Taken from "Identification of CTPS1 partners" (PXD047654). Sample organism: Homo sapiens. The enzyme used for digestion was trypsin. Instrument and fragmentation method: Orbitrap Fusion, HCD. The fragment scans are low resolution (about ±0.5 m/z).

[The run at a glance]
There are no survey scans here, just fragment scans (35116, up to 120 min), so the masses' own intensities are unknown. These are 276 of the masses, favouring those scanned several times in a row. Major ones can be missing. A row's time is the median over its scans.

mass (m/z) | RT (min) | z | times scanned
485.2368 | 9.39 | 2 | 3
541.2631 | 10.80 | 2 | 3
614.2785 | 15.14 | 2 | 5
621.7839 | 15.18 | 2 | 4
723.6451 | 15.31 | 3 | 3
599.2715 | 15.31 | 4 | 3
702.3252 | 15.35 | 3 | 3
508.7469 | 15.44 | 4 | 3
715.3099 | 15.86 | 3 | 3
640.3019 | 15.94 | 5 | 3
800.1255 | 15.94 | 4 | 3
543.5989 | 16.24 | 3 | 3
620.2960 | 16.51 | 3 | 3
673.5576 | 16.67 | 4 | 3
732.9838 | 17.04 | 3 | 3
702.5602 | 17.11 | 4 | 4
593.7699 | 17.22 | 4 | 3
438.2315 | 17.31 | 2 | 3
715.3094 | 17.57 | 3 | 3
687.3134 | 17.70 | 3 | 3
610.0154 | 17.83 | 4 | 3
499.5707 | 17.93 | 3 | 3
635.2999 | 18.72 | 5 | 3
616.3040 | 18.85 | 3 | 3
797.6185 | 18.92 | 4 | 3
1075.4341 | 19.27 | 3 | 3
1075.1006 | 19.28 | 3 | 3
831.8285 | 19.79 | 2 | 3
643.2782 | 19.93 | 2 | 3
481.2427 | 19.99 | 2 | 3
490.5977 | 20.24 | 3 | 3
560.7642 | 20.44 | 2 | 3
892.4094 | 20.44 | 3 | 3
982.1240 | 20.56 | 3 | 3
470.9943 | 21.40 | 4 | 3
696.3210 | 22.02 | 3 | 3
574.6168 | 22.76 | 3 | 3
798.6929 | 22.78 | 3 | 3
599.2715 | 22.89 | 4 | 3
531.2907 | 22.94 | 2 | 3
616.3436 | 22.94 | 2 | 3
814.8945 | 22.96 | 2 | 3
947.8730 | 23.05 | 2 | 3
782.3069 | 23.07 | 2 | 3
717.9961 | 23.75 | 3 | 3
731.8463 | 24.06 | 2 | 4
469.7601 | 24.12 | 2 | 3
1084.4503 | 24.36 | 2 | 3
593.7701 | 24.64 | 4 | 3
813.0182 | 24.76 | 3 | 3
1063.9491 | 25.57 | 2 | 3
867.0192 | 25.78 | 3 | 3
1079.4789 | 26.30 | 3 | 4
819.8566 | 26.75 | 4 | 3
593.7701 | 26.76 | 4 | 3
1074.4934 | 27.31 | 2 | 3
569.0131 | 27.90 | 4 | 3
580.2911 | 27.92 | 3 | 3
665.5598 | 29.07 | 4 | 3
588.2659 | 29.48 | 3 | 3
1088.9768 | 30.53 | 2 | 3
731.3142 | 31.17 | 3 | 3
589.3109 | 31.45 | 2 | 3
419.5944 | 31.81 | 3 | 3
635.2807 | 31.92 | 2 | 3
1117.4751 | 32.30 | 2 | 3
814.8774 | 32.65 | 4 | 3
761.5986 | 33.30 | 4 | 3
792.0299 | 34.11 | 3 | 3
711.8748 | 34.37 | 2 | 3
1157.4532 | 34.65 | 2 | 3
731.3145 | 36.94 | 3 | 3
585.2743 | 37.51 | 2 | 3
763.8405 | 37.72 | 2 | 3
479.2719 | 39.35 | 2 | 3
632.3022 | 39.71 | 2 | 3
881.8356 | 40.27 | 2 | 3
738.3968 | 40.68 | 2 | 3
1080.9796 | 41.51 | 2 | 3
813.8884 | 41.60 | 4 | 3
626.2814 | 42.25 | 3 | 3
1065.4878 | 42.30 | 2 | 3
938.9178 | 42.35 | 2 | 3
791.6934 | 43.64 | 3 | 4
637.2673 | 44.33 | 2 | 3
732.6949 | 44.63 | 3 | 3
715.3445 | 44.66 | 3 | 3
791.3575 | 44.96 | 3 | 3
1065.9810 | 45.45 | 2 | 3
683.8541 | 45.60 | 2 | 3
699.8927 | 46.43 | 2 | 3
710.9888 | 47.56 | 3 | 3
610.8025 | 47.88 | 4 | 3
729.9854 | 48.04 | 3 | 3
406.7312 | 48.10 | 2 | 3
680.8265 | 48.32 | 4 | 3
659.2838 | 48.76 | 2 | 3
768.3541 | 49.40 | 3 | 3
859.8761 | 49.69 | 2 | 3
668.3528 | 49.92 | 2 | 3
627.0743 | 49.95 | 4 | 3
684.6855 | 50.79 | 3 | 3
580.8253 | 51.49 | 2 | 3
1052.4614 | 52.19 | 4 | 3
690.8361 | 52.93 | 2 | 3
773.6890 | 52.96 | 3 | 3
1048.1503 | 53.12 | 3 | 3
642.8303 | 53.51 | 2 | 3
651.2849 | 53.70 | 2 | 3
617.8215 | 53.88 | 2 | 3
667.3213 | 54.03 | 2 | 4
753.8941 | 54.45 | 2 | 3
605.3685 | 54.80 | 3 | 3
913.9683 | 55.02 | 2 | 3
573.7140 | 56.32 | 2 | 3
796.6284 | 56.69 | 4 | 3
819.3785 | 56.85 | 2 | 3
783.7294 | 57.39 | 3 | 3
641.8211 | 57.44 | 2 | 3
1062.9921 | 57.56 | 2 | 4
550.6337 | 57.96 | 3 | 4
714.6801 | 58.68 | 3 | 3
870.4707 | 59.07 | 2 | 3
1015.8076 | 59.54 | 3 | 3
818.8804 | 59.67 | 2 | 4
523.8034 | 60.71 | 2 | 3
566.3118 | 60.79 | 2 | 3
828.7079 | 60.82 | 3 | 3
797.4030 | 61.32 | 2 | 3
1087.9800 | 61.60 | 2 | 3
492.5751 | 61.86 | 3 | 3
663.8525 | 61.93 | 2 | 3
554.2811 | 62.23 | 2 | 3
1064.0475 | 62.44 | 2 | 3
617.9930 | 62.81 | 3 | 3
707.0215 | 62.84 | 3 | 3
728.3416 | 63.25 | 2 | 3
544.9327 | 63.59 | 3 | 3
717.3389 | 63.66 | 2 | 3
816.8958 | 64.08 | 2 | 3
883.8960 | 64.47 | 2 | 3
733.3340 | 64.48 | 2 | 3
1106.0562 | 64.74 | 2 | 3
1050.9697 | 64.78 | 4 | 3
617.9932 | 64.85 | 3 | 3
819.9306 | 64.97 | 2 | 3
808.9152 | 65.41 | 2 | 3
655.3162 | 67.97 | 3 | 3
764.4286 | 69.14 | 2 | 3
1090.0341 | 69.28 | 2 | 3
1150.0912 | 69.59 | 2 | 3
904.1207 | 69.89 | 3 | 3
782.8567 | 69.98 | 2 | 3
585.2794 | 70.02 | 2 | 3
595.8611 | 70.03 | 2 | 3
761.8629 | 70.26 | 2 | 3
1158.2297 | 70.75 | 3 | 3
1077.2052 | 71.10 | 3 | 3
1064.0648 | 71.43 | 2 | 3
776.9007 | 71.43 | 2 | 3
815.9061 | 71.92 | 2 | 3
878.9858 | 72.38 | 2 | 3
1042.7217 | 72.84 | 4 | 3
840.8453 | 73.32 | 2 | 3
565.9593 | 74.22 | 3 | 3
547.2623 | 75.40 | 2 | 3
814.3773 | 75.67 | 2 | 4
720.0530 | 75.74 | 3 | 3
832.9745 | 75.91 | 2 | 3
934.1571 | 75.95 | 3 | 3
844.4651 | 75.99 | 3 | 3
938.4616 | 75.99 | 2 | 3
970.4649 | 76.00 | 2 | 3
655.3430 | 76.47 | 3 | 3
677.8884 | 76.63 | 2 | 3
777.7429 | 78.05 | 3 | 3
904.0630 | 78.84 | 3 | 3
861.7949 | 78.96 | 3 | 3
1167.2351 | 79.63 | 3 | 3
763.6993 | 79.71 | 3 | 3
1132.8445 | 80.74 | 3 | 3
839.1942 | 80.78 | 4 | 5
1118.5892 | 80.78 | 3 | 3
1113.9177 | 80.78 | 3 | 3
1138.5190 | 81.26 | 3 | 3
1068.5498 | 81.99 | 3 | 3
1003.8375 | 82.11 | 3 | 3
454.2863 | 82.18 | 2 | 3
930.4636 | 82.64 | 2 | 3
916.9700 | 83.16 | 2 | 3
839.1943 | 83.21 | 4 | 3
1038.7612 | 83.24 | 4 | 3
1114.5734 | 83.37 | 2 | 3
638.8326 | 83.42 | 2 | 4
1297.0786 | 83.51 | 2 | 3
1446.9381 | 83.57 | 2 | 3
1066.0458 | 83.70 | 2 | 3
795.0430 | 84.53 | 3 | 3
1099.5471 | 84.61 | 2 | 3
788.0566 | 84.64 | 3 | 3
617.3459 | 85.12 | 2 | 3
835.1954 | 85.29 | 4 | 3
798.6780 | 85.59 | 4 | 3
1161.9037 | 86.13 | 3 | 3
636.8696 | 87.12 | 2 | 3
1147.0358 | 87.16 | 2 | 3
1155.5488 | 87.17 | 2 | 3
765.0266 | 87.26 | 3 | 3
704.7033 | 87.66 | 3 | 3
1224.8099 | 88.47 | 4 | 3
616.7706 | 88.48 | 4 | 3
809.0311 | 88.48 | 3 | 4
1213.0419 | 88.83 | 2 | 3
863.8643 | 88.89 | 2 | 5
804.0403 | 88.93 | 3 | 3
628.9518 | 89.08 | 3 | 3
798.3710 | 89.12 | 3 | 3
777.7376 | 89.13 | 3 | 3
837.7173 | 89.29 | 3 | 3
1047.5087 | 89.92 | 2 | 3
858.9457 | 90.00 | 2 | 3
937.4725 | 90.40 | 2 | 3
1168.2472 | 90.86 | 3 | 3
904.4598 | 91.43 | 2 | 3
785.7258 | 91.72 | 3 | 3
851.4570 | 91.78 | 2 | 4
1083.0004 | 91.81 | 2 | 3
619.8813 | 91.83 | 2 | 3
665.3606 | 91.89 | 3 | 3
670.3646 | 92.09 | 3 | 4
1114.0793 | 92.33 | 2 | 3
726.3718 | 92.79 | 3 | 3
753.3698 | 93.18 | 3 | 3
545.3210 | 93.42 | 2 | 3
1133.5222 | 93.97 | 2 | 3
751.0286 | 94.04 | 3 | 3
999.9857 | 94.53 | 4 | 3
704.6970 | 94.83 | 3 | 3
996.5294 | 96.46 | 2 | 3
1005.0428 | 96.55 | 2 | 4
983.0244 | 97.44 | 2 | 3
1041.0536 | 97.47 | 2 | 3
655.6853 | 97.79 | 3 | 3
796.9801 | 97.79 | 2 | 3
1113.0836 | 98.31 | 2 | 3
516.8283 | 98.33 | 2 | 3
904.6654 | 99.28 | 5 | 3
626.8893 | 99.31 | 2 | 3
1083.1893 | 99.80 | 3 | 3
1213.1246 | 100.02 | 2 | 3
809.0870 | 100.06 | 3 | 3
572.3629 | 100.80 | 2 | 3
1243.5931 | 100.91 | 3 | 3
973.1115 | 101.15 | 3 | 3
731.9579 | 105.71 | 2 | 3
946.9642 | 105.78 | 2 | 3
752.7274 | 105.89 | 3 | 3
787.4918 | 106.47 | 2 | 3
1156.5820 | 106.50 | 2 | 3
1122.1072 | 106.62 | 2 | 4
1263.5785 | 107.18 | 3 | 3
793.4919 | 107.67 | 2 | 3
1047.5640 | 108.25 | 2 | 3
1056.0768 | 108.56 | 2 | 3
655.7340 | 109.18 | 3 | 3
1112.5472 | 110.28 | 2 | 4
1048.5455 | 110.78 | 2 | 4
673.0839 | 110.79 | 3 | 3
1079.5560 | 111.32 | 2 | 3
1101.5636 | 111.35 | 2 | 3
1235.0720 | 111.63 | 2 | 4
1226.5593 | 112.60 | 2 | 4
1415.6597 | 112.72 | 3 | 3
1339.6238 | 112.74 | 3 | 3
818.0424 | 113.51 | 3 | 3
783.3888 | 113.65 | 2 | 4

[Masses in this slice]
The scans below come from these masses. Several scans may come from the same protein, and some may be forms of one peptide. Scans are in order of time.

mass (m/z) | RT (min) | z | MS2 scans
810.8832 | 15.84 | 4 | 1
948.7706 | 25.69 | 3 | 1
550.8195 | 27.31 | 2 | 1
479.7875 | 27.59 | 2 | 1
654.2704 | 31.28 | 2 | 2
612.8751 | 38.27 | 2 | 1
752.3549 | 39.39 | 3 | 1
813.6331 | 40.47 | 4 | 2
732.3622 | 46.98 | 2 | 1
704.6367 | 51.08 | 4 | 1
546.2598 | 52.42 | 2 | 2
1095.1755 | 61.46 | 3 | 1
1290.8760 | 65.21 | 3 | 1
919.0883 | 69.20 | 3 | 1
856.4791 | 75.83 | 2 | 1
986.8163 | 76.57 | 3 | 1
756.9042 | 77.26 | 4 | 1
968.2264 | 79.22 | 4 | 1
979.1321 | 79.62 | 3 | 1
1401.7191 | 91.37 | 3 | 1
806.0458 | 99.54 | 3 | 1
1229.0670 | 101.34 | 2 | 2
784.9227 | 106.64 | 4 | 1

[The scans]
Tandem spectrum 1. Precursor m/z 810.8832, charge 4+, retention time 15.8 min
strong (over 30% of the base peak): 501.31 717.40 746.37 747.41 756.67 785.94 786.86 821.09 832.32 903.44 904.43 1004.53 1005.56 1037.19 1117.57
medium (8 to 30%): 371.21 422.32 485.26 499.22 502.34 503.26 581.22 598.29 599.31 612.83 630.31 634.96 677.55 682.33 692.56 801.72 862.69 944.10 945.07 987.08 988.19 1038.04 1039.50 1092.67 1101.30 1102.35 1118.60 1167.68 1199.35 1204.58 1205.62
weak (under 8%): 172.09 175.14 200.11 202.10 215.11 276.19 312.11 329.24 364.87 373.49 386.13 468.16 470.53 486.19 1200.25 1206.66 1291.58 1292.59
Match: RPQYSNPPVQGEVM(ox)EGADNQ(deam)GAGEQGRPVR (confidence 0.25); RPQYSNPPVQGEVM(ox)EGADN(deam)QGAGEQGRPVR (confidence 0.25); RPQYSNPPVQ(deam)GEVM(ox)EGADNQGAGEQGRPVR (confidence 0.15); RPQYSNPPVQGEVM(ox)EGADNQGAGEQGRPVR picked at isotope +1 (confidence 0.10)
Fragment ions, assuming the first: b6 (746.37); y15++ (756.67); b6 13C (747.41); y20++ (1037.19); y16++ (821.09); y21++ (1101.30); b9 (1039.50); y18+++ (630.31); b7++ (422.32); y21-H2O++ (1092.67); y9++ (485.26); b10 (1167.68); y3 (371.21); b11++ (612.83); b12++ (677.55); y1 (175.14)

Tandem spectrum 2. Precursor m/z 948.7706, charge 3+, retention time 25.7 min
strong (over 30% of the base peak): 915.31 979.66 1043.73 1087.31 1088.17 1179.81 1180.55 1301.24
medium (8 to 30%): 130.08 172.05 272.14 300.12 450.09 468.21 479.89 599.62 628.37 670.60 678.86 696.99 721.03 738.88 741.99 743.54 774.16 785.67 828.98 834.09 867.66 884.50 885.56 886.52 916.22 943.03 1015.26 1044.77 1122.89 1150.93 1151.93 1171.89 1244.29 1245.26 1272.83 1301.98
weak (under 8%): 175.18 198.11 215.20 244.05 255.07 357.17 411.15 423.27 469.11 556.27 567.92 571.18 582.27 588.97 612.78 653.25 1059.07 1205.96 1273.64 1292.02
Match: GGGAGGEGGASGAEGGGGAGGSEQLLGSGSREPR picked at isotope +1 (confidence 0.90)
Fragment ions: y27++ (1179.81); y24++ (1087.31); y23++ (1043.73); y30++ (1301.24); y20++ (915.31); y21++ (979.66); y26++ (1150.93); y25++ (1122.89); y28++ (1244.29); b7-H2O (468.21); y2 (272.14); y29++ (1272.83); y22++ or b14 (1015.26); b3 (172.05); y9++ (479.89); b5 (300.12); a4 (215.20); b10-H2O (653.25); y8++ (423.27); b6 (357.17); y30-H2O++ (1292.02); y2-NH3 (255.07); y1 (175.18); b9-H2O (582.27)

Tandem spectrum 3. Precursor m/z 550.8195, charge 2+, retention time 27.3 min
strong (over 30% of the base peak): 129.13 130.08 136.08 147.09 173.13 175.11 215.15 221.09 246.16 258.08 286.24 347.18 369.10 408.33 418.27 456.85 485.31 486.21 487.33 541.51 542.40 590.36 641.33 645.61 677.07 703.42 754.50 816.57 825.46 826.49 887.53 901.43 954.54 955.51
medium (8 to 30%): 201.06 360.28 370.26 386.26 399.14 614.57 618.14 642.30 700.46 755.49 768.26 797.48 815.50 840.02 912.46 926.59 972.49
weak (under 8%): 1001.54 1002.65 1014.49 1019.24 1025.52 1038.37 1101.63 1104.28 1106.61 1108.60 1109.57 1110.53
Match: RIEELLAEK (confidence 0.65)
Fragment ions: a1 (129.13); y1 (147.09); b6 (754.50); b7 (825.46); b8 (954.54); y3 (347.18); precursor-H2O++ (541.51); b5 (641.33); b7 13C (826.49); b8 13C (955.51); y8-H2O or a8 (926.59); a7 (797.48); b3 (399.14); b6 13C (755.49)

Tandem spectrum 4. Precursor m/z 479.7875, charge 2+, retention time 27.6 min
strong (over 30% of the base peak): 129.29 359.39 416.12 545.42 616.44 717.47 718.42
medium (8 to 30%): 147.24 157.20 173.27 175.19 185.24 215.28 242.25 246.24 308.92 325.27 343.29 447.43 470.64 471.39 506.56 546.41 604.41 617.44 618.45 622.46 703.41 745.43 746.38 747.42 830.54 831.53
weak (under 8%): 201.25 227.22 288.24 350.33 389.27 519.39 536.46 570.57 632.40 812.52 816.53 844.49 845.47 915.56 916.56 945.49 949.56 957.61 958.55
Match: QLTEKLAR (confidence 0.99)
Fragment ions: y6 (717.47); y5 (616.44); y7++ (416.12); y3 or y6++ (359.39); y6 13C (718.42); y1 (175.19); y1-H2O (157.20); y5 13C (617.44); y7 (830.54); b2 (242.25); y2 (246.24); y5++ (308.92); b3 (343.29); y7 13C (831.53); b3-H2O (325.27); y6-H2O++ (350.33); y7-H2O (812.52)

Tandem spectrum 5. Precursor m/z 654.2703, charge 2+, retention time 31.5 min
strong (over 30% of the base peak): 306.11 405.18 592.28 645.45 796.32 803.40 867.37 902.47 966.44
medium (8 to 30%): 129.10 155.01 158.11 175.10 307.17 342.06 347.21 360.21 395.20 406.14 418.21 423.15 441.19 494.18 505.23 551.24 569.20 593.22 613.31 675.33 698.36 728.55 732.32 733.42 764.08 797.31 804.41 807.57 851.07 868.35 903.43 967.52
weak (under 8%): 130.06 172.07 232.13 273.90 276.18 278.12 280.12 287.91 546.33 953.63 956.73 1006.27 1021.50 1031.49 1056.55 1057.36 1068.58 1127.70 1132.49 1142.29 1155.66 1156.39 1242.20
Match: (ac)-DPFCHSSSETR (confidence 0.85)
Fragment ions: precursor-H2O++ (645.45); y7 (803.40); y3 (405.18); y1 (175.10); b4 (505.23); y7 13C (804.41); b1 (158.11); y3 13C (406.14); y2 (276.18); y10-H2O (1132.49)

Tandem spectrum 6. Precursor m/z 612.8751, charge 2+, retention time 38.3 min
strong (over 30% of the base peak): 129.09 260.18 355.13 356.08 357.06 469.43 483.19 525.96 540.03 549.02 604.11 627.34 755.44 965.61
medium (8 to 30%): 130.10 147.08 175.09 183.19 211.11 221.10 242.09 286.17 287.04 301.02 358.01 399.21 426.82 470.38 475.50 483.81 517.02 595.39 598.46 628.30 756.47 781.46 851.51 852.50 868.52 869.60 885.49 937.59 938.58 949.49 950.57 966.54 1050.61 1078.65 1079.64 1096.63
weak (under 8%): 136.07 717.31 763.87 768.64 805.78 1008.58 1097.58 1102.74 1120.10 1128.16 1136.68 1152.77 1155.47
Match: QINLQKQPKK (confidence 0.95)
Fragment ions: precursor-H2O++ (604.11); b9++ (540.03); b4 (469.43); b3 (356.08); y1-H2O (129.09); y9++ (549.02); y1 (147.08); b9 (1078.65); y6 (756.47); y7-NH3 (852.50); b2 (242.09); y7-H2O (851.51); b8 (950.57); y7 (869.60); y9 (1096.63); a9 (1050.61); y9 13C (1097.58)

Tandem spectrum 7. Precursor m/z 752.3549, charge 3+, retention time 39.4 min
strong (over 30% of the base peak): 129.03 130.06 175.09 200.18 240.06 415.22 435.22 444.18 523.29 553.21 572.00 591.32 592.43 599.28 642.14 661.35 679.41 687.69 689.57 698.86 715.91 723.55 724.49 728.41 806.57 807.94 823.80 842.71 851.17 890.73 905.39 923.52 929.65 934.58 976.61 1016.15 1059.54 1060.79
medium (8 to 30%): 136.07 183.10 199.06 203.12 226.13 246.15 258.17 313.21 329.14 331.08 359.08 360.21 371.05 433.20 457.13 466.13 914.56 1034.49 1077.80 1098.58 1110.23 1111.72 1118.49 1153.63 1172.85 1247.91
Match: unassigned

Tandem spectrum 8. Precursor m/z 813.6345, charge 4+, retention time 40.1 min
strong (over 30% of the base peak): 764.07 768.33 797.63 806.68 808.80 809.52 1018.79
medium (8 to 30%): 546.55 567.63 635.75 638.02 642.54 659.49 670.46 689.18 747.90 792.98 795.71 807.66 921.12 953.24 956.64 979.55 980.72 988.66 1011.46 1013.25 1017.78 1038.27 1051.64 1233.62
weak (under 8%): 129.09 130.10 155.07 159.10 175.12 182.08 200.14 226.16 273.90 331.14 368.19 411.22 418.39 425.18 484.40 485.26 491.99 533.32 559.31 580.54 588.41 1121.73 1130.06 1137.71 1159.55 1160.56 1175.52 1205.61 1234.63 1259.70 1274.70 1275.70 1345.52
Match: unknown

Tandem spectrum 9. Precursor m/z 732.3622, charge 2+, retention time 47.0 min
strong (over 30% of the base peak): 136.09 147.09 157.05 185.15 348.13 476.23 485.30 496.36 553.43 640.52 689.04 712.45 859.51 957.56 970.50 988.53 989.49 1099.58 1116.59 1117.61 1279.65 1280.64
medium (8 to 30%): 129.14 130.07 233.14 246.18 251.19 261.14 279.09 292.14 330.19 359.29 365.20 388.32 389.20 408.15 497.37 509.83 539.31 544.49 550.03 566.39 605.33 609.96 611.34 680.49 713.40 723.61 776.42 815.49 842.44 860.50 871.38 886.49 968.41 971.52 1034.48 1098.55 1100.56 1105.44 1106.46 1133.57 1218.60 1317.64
Match: SPYQEFTDHLVK (confidence 0.99)
Fragment ions: imm(Y) (136.09); y8 (988.53); y11++ (689.04); y7 (859.51); a2 (157.05); y10 (1279.65); y9 (1116.59); b2 (185.15); b9++ (553.43); y4 (496.36); y8 13C (989.49); y6 (712.45); y10 13C (1280.64); b4 (476.23); y10++ (640.52); b3 (348.13); y9 13C (1117.61); y1 (147.09); b10++ (609.96); y2 (246.18); y7 13C (860.50); b5 (605.33); precursor-H2O++ (723.61); b3-H2O (330.19); y5 (611.34); b9 (1105.44); b8 (968.41); y1-H2O (129.14); b10 (1218.60); y9-H2O (1098.55); y7-NH3 (842.44); y3 (359.29); b9 13C (1106.46); b11 (1317.64); y4 13C (497.37)

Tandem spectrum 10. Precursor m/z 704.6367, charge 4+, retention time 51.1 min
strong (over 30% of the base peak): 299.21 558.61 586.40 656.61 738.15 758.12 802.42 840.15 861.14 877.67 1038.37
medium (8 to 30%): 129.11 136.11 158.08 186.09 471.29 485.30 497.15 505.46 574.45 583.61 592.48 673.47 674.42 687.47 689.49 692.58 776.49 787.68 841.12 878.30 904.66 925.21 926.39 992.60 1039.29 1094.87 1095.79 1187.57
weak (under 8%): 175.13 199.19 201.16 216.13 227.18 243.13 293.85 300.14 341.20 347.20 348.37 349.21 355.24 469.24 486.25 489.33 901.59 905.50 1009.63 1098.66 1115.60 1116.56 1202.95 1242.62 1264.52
Match: NALLSQNPEKFVYPVPYTTRPPRK (confidence 0.99)
Fragment ions: y21+++ (840.15); y20+++ (802.42); y11++ (656.61); y12++ (738.15); y22+++ (877.67); y17++ (1038.37); y9++ (558.61); y14++ (861.14); b3 (299.21); y13++ (787.68); a2 (158.08); b2 (186.09); y14+++ (574.45); y4 (497.15); imm(Y) (136.11); a5 (471.29); y17+++ (692.58); y15++ (925.21); y1-H2O (129.11); y18++ (1094.87); b11 (1242.62); y9 (1115.60); y20++ (1202.95); y9-NH3 (1098.66); y9 13C (1116.56)

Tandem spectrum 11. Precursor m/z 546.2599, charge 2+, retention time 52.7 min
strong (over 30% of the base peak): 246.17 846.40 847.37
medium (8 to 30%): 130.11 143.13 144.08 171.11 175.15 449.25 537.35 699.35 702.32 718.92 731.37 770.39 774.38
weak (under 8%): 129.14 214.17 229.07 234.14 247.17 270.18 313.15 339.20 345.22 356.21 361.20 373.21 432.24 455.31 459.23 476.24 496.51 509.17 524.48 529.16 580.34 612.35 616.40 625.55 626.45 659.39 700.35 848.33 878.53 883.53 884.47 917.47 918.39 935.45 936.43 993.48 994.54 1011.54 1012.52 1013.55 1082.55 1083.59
Match: SGTDAPTTWR (confidence 0.95)
Fragment ions: b3 (246.17); y7 (846.40); y7 13C (847.37); precursor-H2O++ (537.35); y1 (175.15); y6 or b8 (731.37); b6 (529.16); b7-H2O (612.35); b9 (917.47); b3-NH3 (229.07); b5 (432.24); b9 13C (918.39)

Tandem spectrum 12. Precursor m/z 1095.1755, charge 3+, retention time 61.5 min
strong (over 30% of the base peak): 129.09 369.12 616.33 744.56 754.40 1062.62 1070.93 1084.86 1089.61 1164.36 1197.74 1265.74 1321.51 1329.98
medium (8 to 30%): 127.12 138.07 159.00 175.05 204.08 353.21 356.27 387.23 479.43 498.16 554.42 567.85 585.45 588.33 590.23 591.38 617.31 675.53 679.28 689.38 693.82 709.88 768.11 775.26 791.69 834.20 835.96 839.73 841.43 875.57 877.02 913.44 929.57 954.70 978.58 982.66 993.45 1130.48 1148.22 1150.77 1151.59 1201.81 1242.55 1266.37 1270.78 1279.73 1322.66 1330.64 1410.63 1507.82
Match: (pyro)-QQEEKQQTTLTEWYSAQENSFKPESQR (confidence 0.99)
Fragment ions: y5 (616.33); precursor-H2O+++ (1089.61); b6 or y13++ (754.40); y21++ (1265.74); y6 (744.56); y22++ (1329.98); b10 (1197.74); b3 (369.12); y5 13C (617.31); y16++ (993.45); y11++ (675.53); imm(W) (159.00); y19+++ (768.11); y20++ (1201.81); b21++ or a11 (1270.78); y8 (978.58); y14++ (835.96); y1 (175.05); y13 (1507.82); b4 (498.16)

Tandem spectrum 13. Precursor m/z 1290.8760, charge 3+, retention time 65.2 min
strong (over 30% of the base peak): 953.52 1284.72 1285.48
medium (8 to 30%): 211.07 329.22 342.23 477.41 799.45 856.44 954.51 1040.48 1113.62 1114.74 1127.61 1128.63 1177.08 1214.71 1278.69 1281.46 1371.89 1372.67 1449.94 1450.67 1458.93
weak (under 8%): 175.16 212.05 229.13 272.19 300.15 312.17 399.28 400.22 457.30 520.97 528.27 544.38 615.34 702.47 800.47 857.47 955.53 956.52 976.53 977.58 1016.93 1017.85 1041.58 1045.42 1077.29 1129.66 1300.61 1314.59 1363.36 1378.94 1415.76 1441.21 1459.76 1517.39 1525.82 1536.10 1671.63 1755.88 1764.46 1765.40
Match: (ac)-SVLGEYERHCDSINSDFGSESGGCGDSSPGPSASQGPR (confidence 0.99)
Fragment ions: precursor-H2O+++ (1284.72); y10 (953.52); y12 (1127.61); y10 13C (954.51); b2-H2O (211.07); y12 13C (1128.63); y8 (799.45); b9 or y24++ (1113.62); y11 (1040.48); y10++ (477.41); b3 (342.23); y9 (856.44); b28-H2O++ (1450.67); y3 (329.22); y5 (544.38); b8 (976.53); b4 (399.28); y11 13C (1041.58); b2 (229.13); b8 13C (977.58); y8 13C (800.47); y35++ (1765.40); b5 (528.27); y9 13C (857.47); y4 (457.30); b11-NH3 (1314.59); y6 (615.34); y2 (272.19); y7 (702.47); y3-NH3 (312.17); y11++ (520.97); y1 (175.16)

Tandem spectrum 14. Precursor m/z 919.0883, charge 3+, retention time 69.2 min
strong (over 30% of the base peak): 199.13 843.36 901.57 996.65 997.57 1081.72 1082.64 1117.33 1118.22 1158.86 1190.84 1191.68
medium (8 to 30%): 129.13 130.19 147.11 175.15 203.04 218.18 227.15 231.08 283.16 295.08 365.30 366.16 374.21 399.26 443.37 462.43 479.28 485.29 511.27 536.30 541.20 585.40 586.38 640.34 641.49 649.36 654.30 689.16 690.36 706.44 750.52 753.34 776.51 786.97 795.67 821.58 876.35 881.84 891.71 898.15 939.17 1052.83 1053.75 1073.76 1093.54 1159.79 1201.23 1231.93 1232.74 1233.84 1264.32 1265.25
Match: LLM(ox)M(ox)AGIDDCYTSARGCTATLGNFAK (confidence 0.99)
Fragment ions: a2 (199.13); y5 (536.30); b2 (227.15); y24++ (1265.25); y8 (821.58); y1-H2O (129.13); b3 (374.21); y3 (365.30); y1 (147.11); y7 (750.52); y2 (218.18); y6 or b6 (649.36); y4 (479.28)

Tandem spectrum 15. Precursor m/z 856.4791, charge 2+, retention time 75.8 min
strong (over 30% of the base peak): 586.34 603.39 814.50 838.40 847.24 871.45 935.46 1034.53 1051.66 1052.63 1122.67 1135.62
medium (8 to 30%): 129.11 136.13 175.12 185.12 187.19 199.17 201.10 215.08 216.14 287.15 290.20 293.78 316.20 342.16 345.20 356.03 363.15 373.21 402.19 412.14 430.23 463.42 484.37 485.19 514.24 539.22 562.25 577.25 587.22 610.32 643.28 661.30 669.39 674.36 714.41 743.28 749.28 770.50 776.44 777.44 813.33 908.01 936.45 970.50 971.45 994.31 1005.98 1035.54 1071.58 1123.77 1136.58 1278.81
Match: SGAAFGVAPALPGQVTIR (confidence 0.80)
Fragment ions: y10 (1051.66); y11 (1122.67); y10 13C (1052.63); precursor-H2O++ (847.24); y11 13C (1123.77); y17++ (813.33); b8 (661.30); y13 (1278.81); y7 (770.50); a7 or y11++ (562.25); y15++ (749.28); b8-H2O (643.28); y1 (175.12); b4 (287.15)

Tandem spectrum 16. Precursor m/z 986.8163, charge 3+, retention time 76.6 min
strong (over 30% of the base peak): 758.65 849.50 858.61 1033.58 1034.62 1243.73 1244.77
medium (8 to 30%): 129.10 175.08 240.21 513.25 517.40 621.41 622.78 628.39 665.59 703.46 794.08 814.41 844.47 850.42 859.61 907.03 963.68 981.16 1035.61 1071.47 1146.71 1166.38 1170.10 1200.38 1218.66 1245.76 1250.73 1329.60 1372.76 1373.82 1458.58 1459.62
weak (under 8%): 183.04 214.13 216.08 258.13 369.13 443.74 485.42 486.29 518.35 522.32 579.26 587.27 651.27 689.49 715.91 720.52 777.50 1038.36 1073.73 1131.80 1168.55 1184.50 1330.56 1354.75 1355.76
Match: GRGLEDGEAGEEEEKEPLPSLDVFLSR (confidence 0.99)
Fragment ions: b16++ (858.61); y11 (1243.73); y9 (1033.58); y11 13C (1244.77); y7 (849.50); y9 13C (1034.62); y20+++ (758.65); precursor-H2O+++ (981.16); b6 (628.39); b18++ (963.68); y9++ (517.40); b8 (814.41); y5 (621.41); b11 (1071.47); y12 (1372.76); y12 13C (1373.82); b12 (1200.38); y21++ (1166.38); b17++ (907.03); y10 (1146.71); b14 (1458.58); b15++ (794.08); b14 13C (1459.62); y7 13C (850.42); b13 (1329.60); b5 (513.25); y1 (175.08); b13++ (665.59); y12-H2O (1354.75); b2 (214.13); y19+++ (715.91); b13 13C (1330.56); y15+++ (587.27); y4 (522.32)

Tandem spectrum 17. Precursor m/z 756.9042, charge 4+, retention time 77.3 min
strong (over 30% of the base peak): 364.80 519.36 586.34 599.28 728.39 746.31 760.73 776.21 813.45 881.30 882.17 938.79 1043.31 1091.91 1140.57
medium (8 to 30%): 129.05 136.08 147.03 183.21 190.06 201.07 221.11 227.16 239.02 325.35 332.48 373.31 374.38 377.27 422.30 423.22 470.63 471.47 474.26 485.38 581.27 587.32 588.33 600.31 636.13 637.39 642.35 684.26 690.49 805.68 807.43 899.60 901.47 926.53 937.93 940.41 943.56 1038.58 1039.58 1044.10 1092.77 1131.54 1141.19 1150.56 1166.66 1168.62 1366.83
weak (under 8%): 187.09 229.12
Match: THSTATM(ox)PPPINPILASLQHNSILTPTR (confidence 0.99)
Fragment ions: y21+++ (760.73); y20+++ or b7-H2O (728.39); y16++ (881.30); b7 (746.31); y20++ (1091.91); y21++ (1140.57); y14++ (776.21); y19++ (1043.31); b10++ (519.36); b23+++ (813.45); b6 (599.28); y17++ (937.93); y3 (373.31); b6-H2O (581.27); b8++ (422.30); y8 (901.47); y9 (1038.58); b9 (940.41); y4 (474.26); y10 (1166.66); b2 (239.02); y12 (1366.83); b9++ (470.63); b11 (1150.56); b2-H2O (221.11); y3++ (187.09)

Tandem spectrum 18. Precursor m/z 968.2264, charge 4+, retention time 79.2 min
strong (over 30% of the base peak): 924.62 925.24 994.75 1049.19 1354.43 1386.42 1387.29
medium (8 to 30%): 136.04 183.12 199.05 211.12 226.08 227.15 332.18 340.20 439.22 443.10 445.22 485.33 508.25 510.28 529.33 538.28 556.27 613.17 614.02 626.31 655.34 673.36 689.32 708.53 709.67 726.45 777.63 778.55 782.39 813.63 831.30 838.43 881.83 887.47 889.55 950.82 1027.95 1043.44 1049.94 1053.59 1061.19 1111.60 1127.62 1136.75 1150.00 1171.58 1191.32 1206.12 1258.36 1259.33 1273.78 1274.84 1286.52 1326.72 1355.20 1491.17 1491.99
Match: DTPELVAYPLPQASSSYMHGGNPSGSVVM(ox)VSGLHQLK (confidence 0.75); DTPELVAYPLPQASSSYM(ox)HGGNPSGSVVMVSGLHQLK (confidence 0.10)
The peaks do not settle the modification site.
Fragment ions, assuming the first: y30+++ (1049.19); y27+++ (924.62); y27++ (1386.42); y29+++ (994.75); b6 (655.34); y25++ (1273.78); imm(Y) (136.04); y7 (782.39); b8 (889.55); b5 (556.27); b7 (726.45); y4-NH3 (508.25); b5-H2O (538.28); b4 (443.10); b2-H2O (199.05); y11++ (614.02); y29++ (1491.17); y10 (1127.62)

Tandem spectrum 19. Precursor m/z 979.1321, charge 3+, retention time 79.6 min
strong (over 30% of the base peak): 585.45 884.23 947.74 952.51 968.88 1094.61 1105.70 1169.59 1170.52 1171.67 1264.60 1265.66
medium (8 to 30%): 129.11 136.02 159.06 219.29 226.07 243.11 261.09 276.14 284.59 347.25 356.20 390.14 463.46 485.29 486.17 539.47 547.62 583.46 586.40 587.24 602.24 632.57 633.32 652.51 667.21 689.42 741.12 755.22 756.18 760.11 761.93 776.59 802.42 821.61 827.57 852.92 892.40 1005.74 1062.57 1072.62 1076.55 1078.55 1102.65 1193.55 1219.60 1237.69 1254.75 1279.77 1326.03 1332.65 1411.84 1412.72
Match: SVEERDSGSFVAFQNIPGSELM(ox)SSFAK (confidence 0.90)
Fragment ions: y11 (1169.59); y11 13C (1170.52); y11++ (585.45); b16++ (884.23); y12-NH3 (1265.66); b12 (1264.60); b10 (1094.61); b11 (1193.55); b15++ or y15-H2O++ (827.57); b10-H2O (1076.55); y3-H2O (347.25); y10 (1072.62); y1-H2O (129.11)

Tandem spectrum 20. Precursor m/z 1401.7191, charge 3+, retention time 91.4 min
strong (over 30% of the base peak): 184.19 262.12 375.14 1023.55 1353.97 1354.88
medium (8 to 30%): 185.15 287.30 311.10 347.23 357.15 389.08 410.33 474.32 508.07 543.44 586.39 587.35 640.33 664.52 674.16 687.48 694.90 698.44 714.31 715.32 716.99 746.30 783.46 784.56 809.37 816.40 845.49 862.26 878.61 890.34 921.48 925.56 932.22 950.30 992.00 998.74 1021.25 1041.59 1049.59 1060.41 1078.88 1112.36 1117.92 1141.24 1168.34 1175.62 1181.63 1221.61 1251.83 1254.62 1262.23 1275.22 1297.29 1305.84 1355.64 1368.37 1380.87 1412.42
Match: M(ox)NIVPIVNTNDAVVPPAEPNSDLQGVNVISVKDNDSLAAR picked at isotope +1 (confidence 0.55); M(ox)NIVPIVNTNDAVVPPAEPNSDLQGVN(deam)VISVKDNDSLAAR (confidence 0.10)
The 1 Da shift has two readings: isotope or deamidation.
Fragment ions, assuming the first: y26++ (1353.97); b3 (375.14); b2 (262.12); a3 (347.23); y11 (1175.62); b4 (474.32); y7 (746.30); b3-H2O (357.15); b7 (783.46); y23++ (1221.61)

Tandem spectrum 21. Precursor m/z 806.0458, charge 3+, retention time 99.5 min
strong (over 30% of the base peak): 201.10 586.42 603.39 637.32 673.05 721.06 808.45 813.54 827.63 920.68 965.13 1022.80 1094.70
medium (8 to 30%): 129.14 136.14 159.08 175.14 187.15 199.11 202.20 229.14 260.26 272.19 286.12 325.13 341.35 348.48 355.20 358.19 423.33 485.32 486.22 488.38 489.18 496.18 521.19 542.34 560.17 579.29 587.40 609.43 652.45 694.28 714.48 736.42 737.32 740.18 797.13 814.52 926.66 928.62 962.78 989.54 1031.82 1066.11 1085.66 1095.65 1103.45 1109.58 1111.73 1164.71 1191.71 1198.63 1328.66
Match: DLGSDFQPPDFRDLPEWEPR (confidence 0.99)
Fragment ions: y13++ (827.63); y18++ (1094.70); y10++ (673.05); y6 (813.54); a2 or y3++ (201.10); y15++ (965.13); y16++ (1022.80); y7 (926.66); b2 (229.14); y2 (272.19); y17++ (1066.11); b5 (488.38); b3 (286.12); y1 (175.14); b4-H2O (355.20); imm(W) (159.08)

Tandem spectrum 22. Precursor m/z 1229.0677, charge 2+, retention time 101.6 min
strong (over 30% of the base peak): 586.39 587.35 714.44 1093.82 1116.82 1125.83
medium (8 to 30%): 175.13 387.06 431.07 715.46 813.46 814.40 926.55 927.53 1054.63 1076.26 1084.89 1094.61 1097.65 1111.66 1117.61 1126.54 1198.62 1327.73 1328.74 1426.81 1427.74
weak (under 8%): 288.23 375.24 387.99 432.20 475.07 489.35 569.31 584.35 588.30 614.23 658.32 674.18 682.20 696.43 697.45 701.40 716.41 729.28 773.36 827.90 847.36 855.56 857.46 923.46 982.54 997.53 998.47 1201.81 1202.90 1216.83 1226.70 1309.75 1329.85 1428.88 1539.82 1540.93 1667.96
Match: no peptide assigned

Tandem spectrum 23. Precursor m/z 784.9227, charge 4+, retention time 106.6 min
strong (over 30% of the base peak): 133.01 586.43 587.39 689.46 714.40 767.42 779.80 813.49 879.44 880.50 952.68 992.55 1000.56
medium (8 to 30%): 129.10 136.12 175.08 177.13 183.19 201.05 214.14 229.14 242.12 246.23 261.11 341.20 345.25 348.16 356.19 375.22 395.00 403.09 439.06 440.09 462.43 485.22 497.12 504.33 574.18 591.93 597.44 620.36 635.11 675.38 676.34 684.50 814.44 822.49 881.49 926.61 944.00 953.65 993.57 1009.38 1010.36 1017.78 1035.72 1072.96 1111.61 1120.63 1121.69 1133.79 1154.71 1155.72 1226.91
Match: QLFKELYIDPSKVDNLLQLGFTAQEAR (confidence 0.99)
Fragment ions: y8 (879.44); y8 13C (880.50); b16++ (952.68); y9 (992.55); b17++ (1009.38); y6 (675.38); y5 (574.18); y7 (822.49); y10 (1120.63); y9 13C (993.57); imm(Y) (136.12); b18++ (1072.96); y1 (175.08); b2 (242.12); b8 (1035.72); y2 (246.23); y10 13C (1121.69); y2-NH3 (229.14); a2 (214.14); y3 (375.22)

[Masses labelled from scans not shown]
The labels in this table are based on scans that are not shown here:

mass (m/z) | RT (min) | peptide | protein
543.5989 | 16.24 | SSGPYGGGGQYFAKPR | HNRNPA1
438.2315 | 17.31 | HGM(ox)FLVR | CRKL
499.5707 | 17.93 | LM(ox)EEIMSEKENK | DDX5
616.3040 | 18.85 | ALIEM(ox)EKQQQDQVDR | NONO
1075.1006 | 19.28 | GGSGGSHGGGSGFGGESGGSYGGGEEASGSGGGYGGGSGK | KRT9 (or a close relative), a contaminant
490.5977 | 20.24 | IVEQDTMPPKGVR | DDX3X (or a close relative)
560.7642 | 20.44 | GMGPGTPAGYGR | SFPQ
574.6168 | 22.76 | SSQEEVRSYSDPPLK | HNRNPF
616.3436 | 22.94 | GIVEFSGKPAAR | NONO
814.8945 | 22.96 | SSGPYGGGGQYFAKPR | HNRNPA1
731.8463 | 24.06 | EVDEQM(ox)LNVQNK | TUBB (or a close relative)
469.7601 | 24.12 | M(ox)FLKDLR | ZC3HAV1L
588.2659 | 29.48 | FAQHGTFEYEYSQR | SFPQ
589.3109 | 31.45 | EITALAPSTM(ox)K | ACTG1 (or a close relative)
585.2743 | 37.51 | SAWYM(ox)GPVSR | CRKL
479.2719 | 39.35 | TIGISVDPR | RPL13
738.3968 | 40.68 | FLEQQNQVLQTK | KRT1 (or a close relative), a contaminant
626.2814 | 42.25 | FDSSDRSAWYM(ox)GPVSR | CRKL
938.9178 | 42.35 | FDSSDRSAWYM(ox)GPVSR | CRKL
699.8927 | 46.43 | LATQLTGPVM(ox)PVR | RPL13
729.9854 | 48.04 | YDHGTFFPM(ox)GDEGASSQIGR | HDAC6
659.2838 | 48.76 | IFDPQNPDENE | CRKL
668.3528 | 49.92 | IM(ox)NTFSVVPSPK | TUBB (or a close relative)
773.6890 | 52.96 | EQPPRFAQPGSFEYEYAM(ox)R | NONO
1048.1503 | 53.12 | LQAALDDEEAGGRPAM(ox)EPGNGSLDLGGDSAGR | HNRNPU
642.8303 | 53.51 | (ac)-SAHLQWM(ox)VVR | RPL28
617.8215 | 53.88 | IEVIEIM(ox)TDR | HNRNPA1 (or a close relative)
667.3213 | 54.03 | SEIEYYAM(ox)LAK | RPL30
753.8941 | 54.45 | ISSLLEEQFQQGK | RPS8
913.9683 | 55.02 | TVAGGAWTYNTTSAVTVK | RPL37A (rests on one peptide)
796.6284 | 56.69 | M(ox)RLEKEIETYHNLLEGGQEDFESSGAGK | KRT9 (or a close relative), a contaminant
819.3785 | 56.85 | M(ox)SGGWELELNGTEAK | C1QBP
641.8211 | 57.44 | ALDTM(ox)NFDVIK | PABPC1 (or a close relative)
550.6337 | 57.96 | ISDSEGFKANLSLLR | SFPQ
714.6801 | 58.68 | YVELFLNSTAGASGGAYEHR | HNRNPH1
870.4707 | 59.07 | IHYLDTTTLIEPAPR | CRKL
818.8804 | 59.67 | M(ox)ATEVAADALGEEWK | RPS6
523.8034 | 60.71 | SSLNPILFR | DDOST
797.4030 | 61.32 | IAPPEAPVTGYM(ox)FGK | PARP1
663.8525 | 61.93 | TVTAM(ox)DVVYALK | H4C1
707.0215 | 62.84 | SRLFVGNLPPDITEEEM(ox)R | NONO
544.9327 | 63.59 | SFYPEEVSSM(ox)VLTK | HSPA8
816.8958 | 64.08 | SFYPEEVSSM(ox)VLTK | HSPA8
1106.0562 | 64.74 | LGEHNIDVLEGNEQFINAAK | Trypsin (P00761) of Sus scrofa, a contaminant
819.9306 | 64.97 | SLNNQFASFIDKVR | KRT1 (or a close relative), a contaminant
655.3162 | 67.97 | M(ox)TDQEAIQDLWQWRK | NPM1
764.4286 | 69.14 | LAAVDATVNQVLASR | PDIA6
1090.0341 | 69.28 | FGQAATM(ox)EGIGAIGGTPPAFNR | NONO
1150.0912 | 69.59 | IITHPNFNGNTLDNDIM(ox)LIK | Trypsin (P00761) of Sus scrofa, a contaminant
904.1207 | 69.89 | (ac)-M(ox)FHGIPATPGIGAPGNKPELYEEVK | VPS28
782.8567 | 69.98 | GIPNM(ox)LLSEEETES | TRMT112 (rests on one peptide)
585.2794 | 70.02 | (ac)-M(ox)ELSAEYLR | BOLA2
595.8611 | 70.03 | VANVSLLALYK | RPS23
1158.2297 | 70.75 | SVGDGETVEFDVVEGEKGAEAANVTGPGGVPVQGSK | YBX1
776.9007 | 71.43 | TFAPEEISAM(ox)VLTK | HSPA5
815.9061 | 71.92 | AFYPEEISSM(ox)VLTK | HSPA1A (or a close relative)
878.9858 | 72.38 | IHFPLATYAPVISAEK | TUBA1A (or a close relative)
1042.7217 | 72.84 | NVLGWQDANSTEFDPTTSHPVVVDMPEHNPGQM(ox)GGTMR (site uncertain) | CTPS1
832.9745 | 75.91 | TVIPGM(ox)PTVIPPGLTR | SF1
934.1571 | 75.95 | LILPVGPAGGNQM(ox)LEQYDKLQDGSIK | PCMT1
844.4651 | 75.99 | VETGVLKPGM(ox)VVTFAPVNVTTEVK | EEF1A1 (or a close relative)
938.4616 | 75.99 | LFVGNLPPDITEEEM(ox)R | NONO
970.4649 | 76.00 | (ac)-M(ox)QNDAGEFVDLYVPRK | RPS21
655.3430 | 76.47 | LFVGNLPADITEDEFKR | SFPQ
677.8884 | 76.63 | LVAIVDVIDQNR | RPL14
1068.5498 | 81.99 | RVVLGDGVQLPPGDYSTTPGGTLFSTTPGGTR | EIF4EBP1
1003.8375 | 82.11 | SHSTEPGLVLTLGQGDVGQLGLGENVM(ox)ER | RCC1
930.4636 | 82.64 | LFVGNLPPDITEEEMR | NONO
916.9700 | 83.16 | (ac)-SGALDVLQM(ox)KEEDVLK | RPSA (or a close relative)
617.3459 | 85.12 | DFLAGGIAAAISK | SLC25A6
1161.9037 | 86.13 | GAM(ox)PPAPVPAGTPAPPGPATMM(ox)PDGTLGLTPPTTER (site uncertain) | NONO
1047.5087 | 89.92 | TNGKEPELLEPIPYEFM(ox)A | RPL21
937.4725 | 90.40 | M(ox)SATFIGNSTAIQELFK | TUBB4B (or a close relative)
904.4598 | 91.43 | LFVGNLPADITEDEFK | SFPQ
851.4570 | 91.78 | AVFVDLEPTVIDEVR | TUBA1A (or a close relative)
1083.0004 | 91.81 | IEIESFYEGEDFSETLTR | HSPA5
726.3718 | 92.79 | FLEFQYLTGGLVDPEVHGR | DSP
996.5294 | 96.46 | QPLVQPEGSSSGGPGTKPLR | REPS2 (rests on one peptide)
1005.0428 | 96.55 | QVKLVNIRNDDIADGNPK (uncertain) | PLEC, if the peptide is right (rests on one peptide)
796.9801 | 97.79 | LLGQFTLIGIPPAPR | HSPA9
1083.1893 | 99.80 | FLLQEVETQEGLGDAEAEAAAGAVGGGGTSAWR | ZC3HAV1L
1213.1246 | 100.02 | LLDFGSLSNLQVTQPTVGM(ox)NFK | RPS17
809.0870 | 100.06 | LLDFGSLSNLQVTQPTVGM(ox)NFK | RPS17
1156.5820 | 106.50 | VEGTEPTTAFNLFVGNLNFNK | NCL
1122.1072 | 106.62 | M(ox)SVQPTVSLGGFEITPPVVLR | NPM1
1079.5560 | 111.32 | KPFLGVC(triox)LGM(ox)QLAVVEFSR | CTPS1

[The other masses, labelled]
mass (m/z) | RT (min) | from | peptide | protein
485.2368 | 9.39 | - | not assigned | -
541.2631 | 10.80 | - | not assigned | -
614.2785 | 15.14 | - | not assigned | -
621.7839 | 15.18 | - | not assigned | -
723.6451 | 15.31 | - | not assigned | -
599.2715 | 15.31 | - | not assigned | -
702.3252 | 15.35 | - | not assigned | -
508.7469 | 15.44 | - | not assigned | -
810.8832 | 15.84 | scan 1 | RPQYSNPPVQGEVM(ox)EGADNQ(deam)GAGEQGRPVR (only a guess) | YBX1, if the peptide is right
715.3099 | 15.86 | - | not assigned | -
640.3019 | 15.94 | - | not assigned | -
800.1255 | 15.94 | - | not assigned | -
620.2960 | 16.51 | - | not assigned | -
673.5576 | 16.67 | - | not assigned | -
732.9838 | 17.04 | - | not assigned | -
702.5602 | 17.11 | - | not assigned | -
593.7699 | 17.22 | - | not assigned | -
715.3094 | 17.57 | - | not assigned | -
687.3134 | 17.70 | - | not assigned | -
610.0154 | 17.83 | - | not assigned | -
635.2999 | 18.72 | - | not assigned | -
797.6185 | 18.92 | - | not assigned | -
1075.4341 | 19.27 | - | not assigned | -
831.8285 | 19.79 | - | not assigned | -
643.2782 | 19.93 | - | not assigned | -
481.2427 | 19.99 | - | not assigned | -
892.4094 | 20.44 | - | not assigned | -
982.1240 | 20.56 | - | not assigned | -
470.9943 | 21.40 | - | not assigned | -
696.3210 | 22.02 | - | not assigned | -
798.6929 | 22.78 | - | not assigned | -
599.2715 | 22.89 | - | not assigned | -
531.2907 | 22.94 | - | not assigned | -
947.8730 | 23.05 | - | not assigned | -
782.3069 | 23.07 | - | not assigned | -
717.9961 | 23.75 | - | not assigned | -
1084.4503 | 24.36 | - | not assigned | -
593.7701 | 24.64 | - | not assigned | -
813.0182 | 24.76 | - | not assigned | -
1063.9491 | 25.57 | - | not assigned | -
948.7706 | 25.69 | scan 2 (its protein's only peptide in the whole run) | GGGAGGEGGASGAEGGGGAGGSEQLLGSGSREPR picked at isotope +1 | EN2 (rests on one peptide)
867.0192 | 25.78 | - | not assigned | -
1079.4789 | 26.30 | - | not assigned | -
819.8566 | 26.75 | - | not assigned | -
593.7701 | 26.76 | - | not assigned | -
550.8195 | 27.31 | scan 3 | RIEELLAEK (uncertain) | -
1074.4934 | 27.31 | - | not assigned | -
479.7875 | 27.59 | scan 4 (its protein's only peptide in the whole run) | QLTEKLAR | SSNA1 (rests on one peptide)
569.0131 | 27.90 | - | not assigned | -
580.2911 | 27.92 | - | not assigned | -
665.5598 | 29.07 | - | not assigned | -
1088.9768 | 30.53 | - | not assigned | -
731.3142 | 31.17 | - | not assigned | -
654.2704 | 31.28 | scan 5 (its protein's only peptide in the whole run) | (ac)-DPFCHSSSETR | SPATS2L (rests on one peptide)
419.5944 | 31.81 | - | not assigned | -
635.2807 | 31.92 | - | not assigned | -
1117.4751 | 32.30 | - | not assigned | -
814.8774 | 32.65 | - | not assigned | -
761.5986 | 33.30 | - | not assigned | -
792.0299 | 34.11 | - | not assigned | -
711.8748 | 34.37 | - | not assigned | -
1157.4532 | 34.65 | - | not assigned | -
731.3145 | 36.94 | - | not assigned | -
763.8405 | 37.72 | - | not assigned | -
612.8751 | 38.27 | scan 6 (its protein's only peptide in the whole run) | QINLQKQPKK | PAK2 (rests on one peptide)
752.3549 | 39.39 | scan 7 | not assigned | -
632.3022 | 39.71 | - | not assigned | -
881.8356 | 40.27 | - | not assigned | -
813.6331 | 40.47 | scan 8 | not assigned | -
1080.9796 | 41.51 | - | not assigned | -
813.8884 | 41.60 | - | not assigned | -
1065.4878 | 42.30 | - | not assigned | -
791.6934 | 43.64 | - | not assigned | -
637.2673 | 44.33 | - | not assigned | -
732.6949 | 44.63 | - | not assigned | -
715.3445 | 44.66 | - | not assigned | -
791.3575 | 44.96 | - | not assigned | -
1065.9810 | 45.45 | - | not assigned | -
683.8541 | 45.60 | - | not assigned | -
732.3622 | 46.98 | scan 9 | SPYQEFTDHLVK | RPS2
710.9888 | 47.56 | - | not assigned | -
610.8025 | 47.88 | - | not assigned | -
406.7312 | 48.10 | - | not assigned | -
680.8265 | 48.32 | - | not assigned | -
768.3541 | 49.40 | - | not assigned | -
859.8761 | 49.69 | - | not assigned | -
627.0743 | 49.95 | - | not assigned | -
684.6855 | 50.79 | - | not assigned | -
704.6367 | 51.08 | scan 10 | NALLSQNPEKFVYPVPYTTRPPRK | MPP1
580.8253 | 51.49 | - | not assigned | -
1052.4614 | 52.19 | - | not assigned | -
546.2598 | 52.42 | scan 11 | SGTDAPTTWR | TBC1D2B
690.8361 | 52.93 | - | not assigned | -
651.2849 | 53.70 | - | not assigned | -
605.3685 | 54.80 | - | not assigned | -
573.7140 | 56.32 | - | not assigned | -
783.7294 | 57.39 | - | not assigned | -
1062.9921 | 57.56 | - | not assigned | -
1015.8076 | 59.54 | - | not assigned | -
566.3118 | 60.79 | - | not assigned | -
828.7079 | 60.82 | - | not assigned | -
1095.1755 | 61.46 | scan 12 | (pyro)-QQEEKQQTTLTEWYSAQENSFKPESQR | YTHDC2
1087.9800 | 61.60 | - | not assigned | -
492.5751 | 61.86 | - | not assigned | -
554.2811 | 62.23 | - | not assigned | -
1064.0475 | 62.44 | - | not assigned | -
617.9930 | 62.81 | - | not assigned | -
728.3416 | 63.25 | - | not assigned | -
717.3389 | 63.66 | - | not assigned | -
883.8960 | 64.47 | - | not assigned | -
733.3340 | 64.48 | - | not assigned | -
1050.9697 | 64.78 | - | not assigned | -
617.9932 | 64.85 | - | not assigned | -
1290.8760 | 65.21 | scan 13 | (ac)-SVLGEYERHCDSINSDFGSESGGCGDSSPGPSASQGPR | NEK9
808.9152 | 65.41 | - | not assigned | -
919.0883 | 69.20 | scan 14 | LLM(ox)M(ox)AGIDDCYTSARGCTATLGNFAK | RPS2
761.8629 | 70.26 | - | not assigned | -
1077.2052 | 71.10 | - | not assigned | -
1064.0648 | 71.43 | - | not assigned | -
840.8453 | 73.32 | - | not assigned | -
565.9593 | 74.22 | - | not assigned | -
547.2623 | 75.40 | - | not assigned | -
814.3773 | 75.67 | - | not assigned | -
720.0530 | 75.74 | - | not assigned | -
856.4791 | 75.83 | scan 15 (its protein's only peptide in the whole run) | SGAAFGVAPALPGQVTIR (uncertain) | MEX3A, if the peptide is right (rests on one peptide)
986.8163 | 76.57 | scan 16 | GRGLEDGEAGEEEEKEPLPSLDVFLSR | ESS2
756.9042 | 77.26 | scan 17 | THSTATM(ox)PPPINPILASLQHNSILTPTR | UBAP1
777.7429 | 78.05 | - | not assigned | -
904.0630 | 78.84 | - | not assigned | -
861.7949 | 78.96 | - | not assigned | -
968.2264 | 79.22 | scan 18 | DTPELVAYPLPQASSSYMHGGNPSGSVVM(ox)VSGLHQLK (site uncertain) | HNRNPLL
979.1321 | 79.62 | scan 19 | SVEERDSGSFVAFQNIPGSELM(ox)SSFAK | TMPO
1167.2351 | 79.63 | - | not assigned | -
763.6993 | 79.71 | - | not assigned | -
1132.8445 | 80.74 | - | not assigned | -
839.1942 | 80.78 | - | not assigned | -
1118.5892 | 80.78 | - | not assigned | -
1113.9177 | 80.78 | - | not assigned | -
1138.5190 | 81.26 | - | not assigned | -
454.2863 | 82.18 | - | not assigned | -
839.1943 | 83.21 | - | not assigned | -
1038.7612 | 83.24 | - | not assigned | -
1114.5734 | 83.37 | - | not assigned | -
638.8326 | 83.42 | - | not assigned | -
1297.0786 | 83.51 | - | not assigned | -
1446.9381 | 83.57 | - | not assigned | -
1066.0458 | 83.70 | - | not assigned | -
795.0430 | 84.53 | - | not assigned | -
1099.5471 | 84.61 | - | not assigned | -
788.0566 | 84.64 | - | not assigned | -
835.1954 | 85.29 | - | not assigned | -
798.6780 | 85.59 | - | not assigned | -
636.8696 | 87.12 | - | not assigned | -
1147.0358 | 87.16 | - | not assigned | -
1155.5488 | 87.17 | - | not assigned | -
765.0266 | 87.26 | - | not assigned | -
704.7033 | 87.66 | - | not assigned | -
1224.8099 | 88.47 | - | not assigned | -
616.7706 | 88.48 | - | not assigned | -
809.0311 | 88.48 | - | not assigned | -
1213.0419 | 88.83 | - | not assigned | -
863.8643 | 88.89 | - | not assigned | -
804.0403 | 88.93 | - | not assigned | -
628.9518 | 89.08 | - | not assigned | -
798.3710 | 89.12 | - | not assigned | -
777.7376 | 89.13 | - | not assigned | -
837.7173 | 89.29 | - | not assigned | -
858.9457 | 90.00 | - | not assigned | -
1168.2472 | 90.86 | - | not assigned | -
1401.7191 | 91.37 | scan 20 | M(ox)NIVPIVNTNDAVVPPAEPNSDLQGVNVISVKDNDSLAAR picked at isotope +1 (uncertain) | ALDH18A1, if the peptide is right
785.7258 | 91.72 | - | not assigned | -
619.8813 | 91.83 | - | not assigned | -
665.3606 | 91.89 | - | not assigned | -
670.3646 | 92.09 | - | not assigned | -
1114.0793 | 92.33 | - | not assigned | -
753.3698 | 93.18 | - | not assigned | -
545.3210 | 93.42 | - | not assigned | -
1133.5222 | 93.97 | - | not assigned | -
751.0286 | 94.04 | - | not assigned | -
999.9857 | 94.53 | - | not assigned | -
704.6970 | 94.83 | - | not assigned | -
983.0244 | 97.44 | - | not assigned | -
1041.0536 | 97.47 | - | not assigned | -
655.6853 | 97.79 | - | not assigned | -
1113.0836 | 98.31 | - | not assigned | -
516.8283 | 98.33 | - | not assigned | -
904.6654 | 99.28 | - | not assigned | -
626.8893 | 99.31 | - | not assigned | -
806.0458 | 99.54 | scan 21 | DLGSDFQPPDFRDLPEWEPR | MTCL2
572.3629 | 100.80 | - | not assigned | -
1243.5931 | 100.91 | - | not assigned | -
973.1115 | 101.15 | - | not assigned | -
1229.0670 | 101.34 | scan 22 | not assigned | -
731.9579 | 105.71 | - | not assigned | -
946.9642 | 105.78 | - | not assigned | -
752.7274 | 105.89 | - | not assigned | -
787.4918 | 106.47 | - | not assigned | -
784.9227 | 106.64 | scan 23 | QLFKELYIDPSKVDNLLQLGFTAQEAR | NUB1
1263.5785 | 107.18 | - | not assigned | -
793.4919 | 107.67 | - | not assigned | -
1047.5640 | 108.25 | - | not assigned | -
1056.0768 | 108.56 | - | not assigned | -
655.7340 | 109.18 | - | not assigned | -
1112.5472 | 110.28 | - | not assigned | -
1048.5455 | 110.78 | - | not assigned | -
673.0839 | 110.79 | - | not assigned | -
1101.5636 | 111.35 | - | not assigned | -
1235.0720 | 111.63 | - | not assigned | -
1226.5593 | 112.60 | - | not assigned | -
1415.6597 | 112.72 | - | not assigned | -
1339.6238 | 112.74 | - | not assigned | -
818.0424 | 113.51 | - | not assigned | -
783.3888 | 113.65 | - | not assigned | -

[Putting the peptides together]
- Scans 9 and 14: 2 peptides of Small ribosomal subunit protein uS5 (RPS2, P15880). These scans cover residues 213-238 and 264-275 of its 293 residues.